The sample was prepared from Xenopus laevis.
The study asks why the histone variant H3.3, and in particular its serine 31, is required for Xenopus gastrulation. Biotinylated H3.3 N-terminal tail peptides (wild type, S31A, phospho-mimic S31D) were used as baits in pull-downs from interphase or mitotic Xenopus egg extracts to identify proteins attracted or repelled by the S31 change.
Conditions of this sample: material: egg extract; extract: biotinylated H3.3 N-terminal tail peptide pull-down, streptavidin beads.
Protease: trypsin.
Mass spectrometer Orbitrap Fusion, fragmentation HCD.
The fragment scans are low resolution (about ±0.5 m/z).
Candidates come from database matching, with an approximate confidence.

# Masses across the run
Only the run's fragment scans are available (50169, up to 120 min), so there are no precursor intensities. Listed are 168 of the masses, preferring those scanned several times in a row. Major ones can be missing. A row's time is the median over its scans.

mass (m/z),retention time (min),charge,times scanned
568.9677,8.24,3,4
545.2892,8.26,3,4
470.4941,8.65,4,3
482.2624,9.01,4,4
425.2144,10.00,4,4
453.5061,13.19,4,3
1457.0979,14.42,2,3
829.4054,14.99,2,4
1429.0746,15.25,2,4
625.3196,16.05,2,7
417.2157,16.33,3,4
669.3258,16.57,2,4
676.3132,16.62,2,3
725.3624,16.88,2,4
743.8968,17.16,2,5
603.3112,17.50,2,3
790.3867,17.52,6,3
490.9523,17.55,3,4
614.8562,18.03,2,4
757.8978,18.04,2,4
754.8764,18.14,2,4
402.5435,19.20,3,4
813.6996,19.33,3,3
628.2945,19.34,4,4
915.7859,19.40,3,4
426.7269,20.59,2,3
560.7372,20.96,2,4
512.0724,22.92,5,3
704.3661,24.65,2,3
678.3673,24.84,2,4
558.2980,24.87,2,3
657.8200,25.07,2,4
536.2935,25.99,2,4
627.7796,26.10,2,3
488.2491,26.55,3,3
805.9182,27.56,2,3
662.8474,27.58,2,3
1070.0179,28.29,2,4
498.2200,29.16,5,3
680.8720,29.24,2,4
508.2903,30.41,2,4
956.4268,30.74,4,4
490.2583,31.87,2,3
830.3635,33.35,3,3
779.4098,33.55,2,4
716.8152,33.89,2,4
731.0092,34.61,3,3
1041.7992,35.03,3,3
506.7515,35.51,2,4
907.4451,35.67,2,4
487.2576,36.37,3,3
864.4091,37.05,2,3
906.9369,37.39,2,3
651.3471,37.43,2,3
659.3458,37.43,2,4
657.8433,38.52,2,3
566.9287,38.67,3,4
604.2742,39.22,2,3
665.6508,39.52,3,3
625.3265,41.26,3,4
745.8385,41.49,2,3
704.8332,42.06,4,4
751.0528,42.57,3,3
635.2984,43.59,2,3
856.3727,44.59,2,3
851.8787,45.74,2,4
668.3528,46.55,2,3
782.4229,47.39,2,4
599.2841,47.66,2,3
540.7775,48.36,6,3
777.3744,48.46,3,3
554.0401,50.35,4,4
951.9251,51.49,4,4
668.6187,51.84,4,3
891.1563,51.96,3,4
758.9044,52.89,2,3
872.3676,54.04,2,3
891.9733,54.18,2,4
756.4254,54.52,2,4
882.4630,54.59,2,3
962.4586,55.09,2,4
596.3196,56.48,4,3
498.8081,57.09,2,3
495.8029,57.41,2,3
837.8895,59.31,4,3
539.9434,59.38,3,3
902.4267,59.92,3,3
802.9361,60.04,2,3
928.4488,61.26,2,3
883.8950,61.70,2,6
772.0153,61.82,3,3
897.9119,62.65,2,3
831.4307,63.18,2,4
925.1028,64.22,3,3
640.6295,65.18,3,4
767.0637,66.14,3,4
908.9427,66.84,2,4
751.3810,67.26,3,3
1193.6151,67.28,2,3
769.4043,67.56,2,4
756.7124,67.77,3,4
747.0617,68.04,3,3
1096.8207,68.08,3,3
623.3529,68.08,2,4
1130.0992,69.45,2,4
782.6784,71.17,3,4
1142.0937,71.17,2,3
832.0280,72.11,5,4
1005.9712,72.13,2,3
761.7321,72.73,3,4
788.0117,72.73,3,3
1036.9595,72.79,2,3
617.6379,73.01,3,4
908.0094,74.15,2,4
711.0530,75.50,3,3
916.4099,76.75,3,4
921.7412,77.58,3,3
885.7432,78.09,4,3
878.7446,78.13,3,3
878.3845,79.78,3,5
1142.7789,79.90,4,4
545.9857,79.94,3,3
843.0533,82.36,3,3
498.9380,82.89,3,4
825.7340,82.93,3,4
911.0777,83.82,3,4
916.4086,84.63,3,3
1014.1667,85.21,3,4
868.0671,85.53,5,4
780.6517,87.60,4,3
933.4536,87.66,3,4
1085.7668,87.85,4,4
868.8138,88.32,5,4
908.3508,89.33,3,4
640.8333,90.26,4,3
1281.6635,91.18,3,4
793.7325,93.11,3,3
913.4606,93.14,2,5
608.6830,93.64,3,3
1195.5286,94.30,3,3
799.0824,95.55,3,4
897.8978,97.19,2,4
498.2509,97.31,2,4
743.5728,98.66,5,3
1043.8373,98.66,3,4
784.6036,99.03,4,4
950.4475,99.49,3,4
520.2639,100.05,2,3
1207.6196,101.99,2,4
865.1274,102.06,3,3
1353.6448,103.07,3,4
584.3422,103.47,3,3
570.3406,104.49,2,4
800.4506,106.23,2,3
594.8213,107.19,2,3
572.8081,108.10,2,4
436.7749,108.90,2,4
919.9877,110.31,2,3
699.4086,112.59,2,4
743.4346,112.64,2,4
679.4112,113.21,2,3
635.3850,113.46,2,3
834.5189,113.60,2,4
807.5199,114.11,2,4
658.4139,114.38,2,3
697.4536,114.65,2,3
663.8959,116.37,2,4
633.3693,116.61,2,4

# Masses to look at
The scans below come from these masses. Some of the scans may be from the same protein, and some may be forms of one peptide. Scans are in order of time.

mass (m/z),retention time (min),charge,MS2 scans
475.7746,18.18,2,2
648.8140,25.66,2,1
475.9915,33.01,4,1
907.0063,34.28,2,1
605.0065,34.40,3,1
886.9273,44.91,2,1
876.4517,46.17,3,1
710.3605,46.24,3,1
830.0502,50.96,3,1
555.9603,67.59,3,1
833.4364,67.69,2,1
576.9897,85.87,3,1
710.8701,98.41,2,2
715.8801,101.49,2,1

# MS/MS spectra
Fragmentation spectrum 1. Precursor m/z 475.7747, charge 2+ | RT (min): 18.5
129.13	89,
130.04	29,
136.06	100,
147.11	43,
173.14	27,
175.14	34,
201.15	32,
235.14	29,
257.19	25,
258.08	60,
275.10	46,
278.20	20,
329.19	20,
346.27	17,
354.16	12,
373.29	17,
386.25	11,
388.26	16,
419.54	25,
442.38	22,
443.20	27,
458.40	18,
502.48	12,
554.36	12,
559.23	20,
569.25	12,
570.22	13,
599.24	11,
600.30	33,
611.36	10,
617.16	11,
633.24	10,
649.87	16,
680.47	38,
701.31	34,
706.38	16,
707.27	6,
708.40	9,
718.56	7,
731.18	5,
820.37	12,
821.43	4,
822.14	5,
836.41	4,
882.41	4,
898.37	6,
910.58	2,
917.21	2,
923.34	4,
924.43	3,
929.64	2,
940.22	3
Fragment assignments: nothing assigned
Proposed sequence: no reliable match

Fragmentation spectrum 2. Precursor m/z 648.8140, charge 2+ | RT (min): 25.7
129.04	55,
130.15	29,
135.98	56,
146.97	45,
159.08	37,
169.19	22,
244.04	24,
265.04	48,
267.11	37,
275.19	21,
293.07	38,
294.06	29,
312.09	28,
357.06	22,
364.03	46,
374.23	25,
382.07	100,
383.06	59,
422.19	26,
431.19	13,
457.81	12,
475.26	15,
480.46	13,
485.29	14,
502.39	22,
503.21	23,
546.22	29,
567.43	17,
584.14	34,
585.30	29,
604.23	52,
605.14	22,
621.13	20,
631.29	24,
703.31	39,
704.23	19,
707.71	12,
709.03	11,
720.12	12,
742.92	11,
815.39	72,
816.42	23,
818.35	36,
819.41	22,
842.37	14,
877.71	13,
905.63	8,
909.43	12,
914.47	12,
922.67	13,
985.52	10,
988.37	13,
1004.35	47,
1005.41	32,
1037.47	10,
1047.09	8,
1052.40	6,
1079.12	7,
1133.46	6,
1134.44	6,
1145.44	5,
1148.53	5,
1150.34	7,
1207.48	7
Fragment assignments: 129.04 [y1-H2O]; 146.97 [y1]; 159.08 [imm. W]; 265.04 [a2]; 293.07 [b2]; 357.06 [y3-NH3]; 374.23 [y3]; 503.21 [y4]; 567.43 [y9 2+]; 604.23 [y5]; 605.14 [y5 iso1]; 703.31 [y6]; 704.23 [y6 iso1]; 818.35 [y7]; 819.41 [y7 iso1]; 1004.35 [y8]; 1005.41 [y8 iso1]; 1150.34 [b9]
Proposed sequence: YEWDVTEARK - 0.99

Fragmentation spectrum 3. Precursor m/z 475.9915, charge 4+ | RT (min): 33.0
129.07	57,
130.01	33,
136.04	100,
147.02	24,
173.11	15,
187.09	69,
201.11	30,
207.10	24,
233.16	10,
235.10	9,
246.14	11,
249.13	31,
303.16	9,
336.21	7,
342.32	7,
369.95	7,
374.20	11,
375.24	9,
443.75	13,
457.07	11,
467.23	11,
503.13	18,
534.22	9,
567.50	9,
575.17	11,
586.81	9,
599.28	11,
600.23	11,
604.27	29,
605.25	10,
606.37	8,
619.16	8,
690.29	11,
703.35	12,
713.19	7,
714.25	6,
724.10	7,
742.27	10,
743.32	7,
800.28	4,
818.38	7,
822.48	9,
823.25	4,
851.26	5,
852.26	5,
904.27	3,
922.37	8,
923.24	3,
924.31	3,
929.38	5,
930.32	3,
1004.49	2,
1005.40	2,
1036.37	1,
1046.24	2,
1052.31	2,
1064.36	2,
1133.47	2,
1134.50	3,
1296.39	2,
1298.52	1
Against scan 2, this peptide measures about 604.32 Da heavier. Shared peaks include that scan's y1, y3, y4, y5, y6, y7, y8 and y9 2+.
Fragment assignments: 129.07 [y1-H2O]; 136.04 [imm. Y]; 147.02 [y1]; 249.13 [a2]; 303.16 [y2]; 374.20 [y3]; 503.13 [y4]; 567.50 [y9 2+]; 604.27 [y5]; 703.35 [y6]; 818.38 [y7]; 1004.49 [y8]; 1133.47 [y9]
Proposed sequence: YLAEKYEWDVTEARK - 0.99

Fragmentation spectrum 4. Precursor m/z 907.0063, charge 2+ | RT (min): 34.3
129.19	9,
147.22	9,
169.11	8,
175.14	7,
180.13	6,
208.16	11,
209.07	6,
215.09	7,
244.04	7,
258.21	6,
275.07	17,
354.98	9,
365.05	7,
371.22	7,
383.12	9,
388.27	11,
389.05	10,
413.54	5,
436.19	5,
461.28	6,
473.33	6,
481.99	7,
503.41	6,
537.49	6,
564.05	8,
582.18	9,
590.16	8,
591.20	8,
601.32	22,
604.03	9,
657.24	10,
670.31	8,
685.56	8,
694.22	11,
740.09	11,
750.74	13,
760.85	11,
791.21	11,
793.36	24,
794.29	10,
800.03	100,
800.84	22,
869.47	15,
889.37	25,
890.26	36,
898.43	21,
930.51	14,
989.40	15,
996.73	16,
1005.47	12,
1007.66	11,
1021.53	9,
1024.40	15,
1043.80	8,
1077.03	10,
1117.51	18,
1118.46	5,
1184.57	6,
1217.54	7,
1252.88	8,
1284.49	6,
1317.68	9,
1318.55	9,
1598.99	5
Fragment assignments: 147.22 [y1]; 215.09 [b2]; 258.21 [y2-H2O]; 365.05 [b4-H2O]; 371.22 [y3-H2O]; 383.12 [b4]; 503.41 [y4]; 590.16 [y5]; 800.03 [y15 2+]; 989.40 [y9]; 1007.66 [b10-NH3]; 1024.40 [b10]; 1117.51 [y10]; 1118.46 [y10 iso1]; 1317.68 [y12]; 1318.55 [y12 iso1]; 1598.99 [y15]
Proposed sequence: LTPALTVKEAQASNLEK - 0.99

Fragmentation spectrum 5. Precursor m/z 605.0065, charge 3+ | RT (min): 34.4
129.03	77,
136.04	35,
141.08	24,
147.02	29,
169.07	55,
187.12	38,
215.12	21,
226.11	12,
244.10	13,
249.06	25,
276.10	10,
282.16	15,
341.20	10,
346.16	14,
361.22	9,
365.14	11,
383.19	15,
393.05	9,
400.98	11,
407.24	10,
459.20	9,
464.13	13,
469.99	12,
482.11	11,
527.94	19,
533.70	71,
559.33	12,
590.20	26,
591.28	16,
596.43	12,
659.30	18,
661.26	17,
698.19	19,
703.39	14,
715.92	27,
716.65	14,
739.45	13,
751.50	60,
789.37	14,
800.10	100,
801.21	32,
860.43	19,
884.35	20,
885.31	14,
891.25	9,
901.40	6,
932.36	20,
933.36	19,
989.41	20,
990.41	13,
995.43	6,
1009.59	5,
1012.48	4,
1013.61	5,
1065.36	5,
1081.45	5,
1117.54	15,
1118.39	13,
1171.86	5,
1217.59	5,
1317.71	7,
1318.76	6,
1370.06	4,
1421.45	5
Same neutral mass as scan 4, at another charge and at about the same time. Recurring here: that scan's b2, b4, y1, y5, y9, y10, y12 and y15 2+.
Fragment assignments: 129.03 [y1-H2O]; 147.02 [y1]; 187.12 [a2]; 215.12 [b2]; 276.10 [y2]; 365.14 [b4-H2O]; 383.19 [b4]; 533.70 [y15 3+]; 559.33 [y10 2+]; 590.20 [y5]; 659.30 [y12 2+]; 661.26 [y6]; 715.92 [y13 2+]; 751.50 [y14 2+]; 789.37 [y7]; 800.10 [y15 2+]; 860.43 [y8]; 989.41 [y9]; 990.41 [y9 iso1]; 1117.54 [y10]; 1118.39 [y10 iso1]; 1317.71 [y12]; 1318.76 [y12 iso1]
Proposed sequence: LTPALTVKEAQASNLEK - 0.99

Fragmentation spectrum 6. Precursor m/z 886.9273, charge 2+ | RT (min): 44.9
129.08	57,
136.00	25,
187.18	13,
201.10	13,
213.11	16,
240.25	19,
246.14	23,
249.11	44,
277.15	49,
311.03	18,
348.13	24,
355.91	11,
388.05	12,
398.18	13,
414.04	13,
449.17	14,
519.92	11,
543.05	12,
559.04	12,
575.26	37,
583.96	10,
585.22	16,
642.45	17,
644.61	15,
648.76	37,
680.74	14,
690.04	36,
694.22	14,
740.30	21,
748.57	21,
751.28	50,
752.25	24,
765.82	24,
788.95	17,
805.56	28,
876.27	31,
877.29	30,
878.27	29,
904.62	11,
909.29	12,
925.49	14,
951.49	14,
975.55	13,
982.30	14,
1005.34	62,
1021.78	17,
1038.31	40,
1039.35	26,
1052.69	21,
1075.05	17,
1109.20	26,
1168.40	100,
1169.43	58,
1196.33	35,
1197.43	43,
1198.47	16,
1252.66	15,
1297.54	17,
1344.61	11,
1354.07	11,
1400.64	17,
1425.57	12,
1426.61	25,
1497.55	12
Compared with scan 3, this peptide measures about 128.10 Da lighter. Moved by the same mass: that scan's y3 to 246.14 (y2 here), y6 to 575.26 (y5 here), y7 to 690.04 (y6 here), y8 to 876.27 (y7 here), y9 to 1005.34 (y8 here).
Fragment assignments: 246.14 [y2]; 249.11 [a2]; 277.15 [b2]; 348.13 [b3]; 449.17 [a4 or b7 2+]; 575.26 [y5]; 648.76 [y10 2+]; 690.04 [y6]; 740.30 [a6]; 751.28 [b6-NH3]; 752.25 [b6-NH3 iso1]; 805.56 [y13 2+]; 876.27 [y7]; 1005.34 [y8]; 1168.40 [y9]; 1169.43 [y9 iso1]; 1297.54 [b10]; 1425.57 [y11]
Proposed sequence: YLAEKYEWDVTEAR - 0.99

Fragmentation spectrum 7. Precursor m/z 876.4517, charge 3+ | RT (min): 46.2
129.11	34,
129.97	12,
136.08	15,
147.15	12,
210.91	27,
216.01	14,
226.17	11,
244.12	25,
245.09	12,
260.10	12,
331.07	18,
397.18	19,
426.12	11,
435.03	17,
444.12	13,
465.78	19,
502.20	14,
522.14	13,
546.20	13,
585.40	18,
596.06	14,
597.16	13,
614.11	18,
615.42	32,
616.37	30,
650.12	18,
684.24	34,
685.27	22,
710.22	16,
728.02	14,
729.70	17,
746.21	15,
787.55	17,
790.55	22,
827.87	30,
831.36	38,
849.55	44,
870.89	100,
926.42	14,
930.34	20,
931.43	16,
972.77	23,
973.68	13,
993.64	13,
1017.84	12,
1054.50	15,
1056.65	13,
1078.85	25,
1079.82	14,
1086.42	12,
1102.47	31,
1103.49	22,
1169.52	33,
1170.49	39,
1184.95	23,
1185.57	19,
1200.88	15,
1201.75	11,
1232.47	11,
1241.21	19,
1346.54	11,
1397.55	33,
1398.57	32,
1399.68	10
Fragment assignments: 129.11 [y1-H2O]; 147.15 [y1]; 260.10 [y2]; 465.78 [y8 2+]; 585.40 [b11 2+]; 684.24 [b6]; 729.70 [y13 2+]; 787.55 [y14 2+]; 827.87 [b23 3+]; 831.36 [y7]; 849.55 [b16 2+]; 930.34 [y8]; 972.77 [y18 2+]; 1054.50 [b10]; 1078.85 [y20 2+]; 1102.47 [y10]; 1103.49 [y10 iso1]; 1169.52 [b11]; 1184.95 [b22 2+]; 1200.88 [y22 2+]; 1241.21 [b23 2+]; 1397.55 [b13]; 1398.57 [b13 iso1]
Proposed sequence: ARPFPDGLAEDIDKGDVSARQELK - 0.90

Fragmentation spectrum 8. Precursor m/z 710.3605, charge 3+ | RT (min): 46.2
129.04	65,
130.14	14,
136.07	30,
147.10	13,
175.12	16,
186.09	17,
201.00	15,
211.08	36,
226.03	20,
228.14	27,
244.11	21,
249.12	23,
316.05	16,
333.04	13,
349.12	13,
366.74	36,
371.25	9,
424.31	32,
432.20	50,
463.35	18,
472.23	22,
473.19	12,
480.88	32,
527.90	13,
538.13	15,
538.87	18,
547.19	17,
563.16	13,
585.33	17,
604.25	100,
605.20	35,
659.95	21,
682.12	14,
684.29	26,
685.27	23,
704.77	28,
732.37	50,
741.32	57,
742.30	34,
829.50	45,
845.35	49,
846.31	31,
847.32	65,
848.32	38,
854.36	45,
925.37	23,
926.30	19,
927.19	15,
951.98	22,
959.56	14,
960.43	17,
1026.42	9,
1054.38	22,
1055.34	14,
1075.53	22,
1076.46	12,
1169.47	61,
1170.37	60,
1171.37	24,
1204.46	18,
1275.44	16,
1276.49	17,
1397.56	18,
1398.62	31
Against scan 7, this peptide measures about 498.27 Da lighter. Shared peaks include that scan's b6, b10, b11, b11 2+ and b13. Shifted by that mass, divided by the ion's charge: scan 7's y7 to 333.04 (y3 here), y8 to 432.20 (y4 here), y10 to 604.25 (y6 here), y13 2+ to 480.88 (y9 2+ here), y14 2+ to 538.13 (y10 2+ here).
Fragment assignments: 175.12 [y1]; 211.08 [b2-NH3]; 228.14 [b2]; 316.05 [y3-NH3]; 333.04 [y3]; 366.74 [y7 2+]; 371.25 [b7 2+]; 424.31 [y8 2+]; 432.20 [y4]; 463.35 [b9 2+]; 472.23 [b4]; 480.88 [y9 2+]; 527.90 [b10 2+]; 538.13 [y10 2+]; 547.19 [y5]; 585.33 [b11 2+]; 604.25 [y6]; 605.20 [y6 iso1]; 684.29 [b6]; 732.37 [y7]; 741.32 [b7]; 742.30 [b7 iso1]; 829.50 [y16 2+]; 847.32 [y8]; 848.32 [y8 iso1]; 854.36 [b8]; 925.37 [b9]; 960.43 [y9]; 1054.38 [b10]; 1055.34 [b10 iso1]; 1075.53 [y10]; 1076.46 [y10 iso1]; 1169.47 [b11]; 1204.46 [y11]; 1275.44 [y12]; 1397.56 [b13]
Proposed sequence: ARPFPDGLAEDIDKGDVSAR - 0.99

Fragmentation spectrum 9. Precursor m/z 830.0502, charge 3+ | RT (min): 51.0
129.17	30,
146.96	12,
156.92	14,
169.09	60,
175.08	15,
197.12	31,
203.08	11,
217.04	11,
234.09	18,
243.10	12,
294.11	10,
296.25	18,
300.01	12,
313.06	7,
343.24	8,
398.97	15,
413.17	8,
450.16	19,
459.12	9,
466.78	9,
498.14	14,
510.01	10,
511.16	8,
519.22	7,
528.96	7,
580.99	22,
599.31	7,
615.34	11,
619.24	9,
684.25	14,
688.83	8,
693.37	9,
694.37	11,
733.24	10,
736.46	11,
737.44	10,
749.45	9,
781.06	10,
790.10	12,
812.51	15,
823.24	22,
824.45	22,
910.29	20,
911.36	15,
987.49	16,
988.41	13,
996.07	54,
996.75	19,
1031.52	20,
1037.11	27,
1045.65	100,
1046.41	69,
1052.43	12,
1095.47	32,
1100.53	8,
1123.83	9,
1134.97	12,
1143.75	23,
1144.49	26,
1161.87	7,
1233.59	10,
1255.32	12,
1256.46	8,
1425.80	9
Fragment assignments: 146.96 [y1]; 203.08 [b2]; 217.04 [y2-NH3]; 234.09 [y2]; 300.01 [b3]; 398.97 [b4]; 450.16 [y4]; 498.14 [b5]; 580.99 [y15 3+ or y5]; 619.24 [y11-H2O 2+]; 790.10 [b14 2+]; 823.24 [y7]; 910.29 [y8]; 996.07 [y17 2+]; 1045.65 [y18 2+]; 1095.47 [y19 2+]; 1143.75 [y20 2+]; 1233.59 [b11]; 1255.32 [y11]; 1256.46 [y11 iso1]
Proposed sequence: SDPVVSYRETVSEESNQMCLSK - 0.99

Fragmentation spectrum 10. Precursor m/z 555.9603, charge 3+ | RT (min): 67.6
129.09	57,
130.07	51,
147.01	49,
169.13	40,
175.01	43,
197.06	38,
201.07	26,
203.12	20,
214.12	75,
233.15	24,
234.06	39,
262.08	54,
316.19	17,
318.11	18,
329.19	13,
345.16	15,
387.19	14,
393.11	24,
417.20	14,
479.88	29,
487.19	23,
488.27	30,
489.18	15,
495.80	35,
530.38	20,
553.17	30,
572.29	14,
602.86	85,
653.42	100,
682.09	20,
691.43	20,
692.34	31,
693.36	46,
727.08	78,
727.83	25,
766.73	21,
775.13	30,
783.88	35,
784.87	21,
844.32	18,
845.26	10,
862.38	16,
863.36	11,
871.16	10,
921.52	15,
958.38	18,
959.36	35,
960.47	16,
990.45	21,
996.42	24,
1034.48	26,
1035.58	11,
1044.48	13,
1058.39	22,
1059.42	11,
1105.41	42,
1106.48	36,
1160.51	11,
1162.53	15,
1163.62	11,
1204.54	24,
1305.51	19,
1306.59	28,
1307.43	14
Fragment assignments: 129.09 [y1-H2O]; 147.01 [y1]; 197.06 [y3 2+ or b2-NH3]; 214.12 [b2]; 262.08 [y2]; 393.11 [y3]; 488.27 [y4-H2O]; 495.80 [y8 2+]; 553.17 [y9 2+]; 602.86 [y10 2+]; 653.42 [y11 2+]; 727.08 [y12 2+]; 783.88 [y13 2+]; 862.38 [y7]; 990.45 [y8]; 1105.41 [y9]; 1106.48 [y9 iso1]; 1160.51 [b10]; 1204.54 [y10]; 1305.51 [y11]
Proposed sequence: VNFTVDQIRSIMDK - 0.80; alternatively VNFTVDQIRAIM(+15.99)DK - 0.20
The evidence is split between these peptides.

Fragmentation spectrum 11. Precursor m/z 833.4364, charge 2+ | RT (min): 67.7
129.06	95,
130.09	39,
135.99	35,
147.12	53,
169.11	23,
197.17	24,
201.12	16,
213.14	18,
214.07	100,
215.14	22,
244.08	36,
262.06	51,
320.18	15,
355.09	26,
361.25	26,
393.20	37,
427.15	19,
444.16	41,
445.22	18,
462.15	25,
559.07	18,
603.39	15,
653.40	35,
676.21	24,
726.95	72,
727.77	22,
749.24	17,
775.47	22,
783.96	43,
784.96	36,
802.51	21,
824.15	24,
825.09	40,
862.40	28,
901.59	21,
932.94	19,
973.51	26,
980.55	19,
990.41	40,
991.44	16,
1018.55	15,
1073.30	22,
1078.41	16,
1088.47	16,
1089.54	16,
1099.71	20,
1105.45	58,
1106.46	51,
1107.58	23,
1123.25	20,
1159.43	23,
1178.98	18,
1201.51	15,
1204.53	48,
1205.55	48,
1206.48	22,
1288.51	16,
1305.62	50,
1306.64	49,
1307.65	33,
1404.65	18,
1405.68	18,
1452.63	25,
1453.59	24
Fragment assignments: 129.06 [y1-H2O]; 147.12 [y1]; 197.17 [b2-NH3]; 214.07 [b2]; 244.08 [y2-H2O]; 262.06 [y2]; 361.25 [b3]; 393.20 [y3]; 444.16 [b4-H2O]; 462.15 [b4]; 653.40 [y11 2+]; 676.21 [b6]; 726.95 [y12 2+]; 749.24 [y6]; 783.96 [y13 2+]; 862.40 [y7]; 973.51 [y8-NH3]; 990.41 [y8]; 991.44 [y8 iso1]; 1088.47 [y9-NH3]; 1105.45 [y9]; 1106.46 [y9 iso1]; 1204.53 [y10]; 1288.51 [y11-NH3]; 1305.62 [y11]; 1306.64 [y11 iso1]; 1404.65 [b12]; 1405.68 [b12 iso1]; 1452.63 [y12]; 1453.59 [y12 iso1]
Proposed sequence: VNFTVDQIRSIMDK - 0.95

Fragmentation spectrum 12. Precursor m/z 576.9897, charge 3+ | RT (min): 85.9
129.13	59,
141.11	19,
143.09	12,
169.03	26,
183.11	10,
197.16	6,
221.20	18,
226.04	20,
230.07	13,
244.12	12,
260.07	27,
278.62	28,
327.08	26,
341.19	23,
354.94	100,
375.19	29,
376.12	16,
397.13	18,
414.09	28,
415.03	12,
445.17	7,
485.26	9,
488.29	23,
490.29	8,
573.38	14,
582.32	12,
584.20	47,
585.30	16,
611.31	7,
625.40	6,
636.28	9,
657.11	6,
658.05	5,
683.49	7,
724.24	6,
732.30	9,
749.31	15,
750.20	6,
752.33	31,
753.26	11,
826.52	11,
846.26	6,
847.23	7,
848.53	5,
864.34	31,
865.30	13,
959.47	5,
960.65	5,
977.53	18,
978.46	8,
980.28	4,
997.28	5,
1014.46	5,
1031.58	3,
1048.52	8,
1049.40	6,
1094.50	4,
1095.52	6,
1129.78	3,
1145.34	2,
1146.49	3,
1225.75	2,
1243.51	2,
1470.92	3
Fragment assignments: 143.09 [a2]; 260.07 [y2]; 341.19 [b7 2+]; 375.19 [y3]; 485.26 [b5]; 488.29 [y4]; 573.38 [y10 2+]; 584.20 [b6]; 585.30 [b6 iso1]; 732.30 [y6-NH3]; 749.31 [y6]; 750.20 [y6 iso1]; 752.33 [b8]; 753.26 [b8 iso1]; 846.26 [y7-H2O]; 847.23 [y7-NH3]; 864.34 [y7]; 865.30 [y7 iso1]; 959.47 [y8-H2O]; 977.53 [y8]; 978.46 [y8 iso1]; 1048.52 [y9]; 1049.40 [y9 iso1]; 1094.50 [b11]
Proposed sequence: GLKEGVPALDNFLDKL - 0.99

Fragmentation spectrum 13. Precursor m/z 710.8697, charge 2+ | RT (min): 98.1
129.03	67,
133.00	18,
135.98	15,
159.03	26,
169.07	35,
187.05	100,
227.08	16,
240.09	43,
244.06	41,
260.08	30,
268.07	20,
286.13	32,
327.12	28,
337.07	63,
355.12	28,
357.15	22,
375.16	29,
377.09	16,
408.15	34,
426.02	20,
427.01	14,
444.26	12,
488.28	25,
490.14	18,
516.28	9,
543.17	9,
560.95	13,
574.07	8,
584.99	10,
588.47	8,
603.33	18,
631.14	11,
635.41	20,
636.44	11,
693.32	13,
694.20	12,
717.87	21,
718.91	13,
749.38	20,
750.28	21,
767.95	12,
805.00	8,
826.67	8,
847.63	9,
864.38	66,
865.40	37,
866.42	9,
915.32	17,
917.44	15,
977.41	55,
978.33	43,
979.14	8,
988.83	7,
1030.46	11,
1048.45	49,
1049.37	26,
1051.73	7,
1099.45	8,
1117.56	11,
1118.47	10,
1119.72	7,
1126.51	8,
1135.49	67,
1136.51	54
Fragment assignments: 159.03 [a2]; 169.07 [b2-H2O]; 187.05 [b2]; 260.08 [y2]; 268.07 [b3-H2O]; 286.13 [b3]; 355.12 [b4-H2O]; 357.15 [y3-H2O]; 375.16 [y3]; 426.02 [b5-H2O]; 444.26 [b5]; 488.28 [y4]; 635.41 [y5]; 636.44 [y5 iso1]; 749.38 [y6]; 864.38 [y7]; 865.40 [y7 iso1]; 915.32 [b9-H2O]; 977.41 [y8]; 978.33 [y8 iso1]; 1030.46 [y9-H2O]; 1048.45 [y9]; 1049.37 [y9 iso1]; 1117.56 [y10-H2O]; 1135.49 [y10]; 1136.51 [y10 iso1]
Proposed sequence: EGVSALDNFLDKL - 0.99

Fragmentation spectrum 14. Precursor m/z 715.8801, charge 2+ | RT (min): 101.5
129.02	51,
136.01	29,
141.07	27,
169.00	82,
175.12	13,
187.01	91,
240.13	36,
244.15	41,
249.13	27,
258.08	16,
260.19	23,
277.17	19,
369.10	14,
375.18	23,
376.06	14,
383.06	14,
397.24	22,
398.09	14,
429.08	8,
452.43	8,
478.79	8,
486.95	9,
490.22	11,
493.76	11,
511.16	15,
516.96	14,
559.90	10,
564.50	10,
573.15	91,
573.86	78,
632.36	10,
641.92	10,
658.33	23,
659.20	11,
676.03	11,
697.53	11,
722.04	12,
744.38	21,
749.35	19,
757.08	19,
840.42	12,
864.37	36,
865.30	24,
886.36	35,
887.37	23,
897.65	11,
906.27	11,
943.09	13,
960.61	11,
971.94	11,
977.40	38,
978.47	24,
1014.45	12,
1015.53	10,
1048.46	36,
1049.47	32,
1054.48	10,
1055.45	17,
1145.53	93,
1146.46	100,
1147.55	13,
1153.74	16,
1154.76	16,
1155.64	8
Compared with scan 12, the neutral mass is about 298.20 Da lighter. Shared peaks include scan 12's y2, y3, y6, y7, y8, y9 and y10 2+. Moved by the same mass: that scan's b5 to 187.01 (b2 here).
Fragment assignments: 169.00 [b2-H2O]; 187.01 [b2]; 258.08 [a3]; 260.19 [y2]; 375.18 [y3]; 383.06 [b4]; 573.15 [y10 2+]; 749.35 [y6]; 864.37 [y7]; 865.30 [y7 iso1]; 977.40 [y8]; 978.47 [y8 iso1]; 1048.46 [y9]; 1145.53 [y10]
Proposed sequence: EGVPALDNFLDKL - 0.99

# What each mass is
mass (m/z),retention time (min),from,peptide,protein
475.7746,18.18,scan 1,unknown,-
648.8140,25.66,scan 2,YEWDVTEARK,eef2.1.L
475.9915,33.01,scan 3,YLAEKYEWDVTEARK,eef2.1.L
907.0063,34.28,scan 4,LTPALTVKEAQASNLEK,Transaldolase (A0A974HNE9)
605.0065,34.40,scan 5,LTPALTVKEAQASNLEK,Transaldolase (A0A974HNE9)
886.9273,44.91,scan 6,YLAEKYEWDVTEAR,eef2.1.L
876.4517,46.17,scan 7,ARPFPDGLAEDIDKGDVSARQELK,eef2.1.L
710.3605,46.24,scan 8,ARPFPDGLAEDIDKGDVSAR,eef2.1.L
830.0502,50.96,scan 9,SDPVVSYRETVSEESNQMCLSK,a variant or close relative of eef2.1.L
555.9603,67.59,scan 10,VNFTVDQIRSIMDK (uncertain),"eef2.1.L, if the peptide is right"
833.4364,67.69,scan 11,VNFTVDQIRSIMDK,eef2.1.L
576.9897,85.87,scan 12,GLKEGVPALDNFLDKL,a variant or close relative of eef2.1.L
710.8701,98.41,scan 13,EGVSALDNFLDKL,eef2.1.L
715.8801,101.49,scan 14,EGVPALDNFLDKL,a variant or close relative of eef2.1.L

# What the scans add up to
- Scans 2, 3, 6, 7, 8, 9, 11, 12, 13 and 14: 10 peptides of Elongation factor 2 (eef2.1.L, Q7ZXP8) or of its close relatives. Scan 10 may belong here too.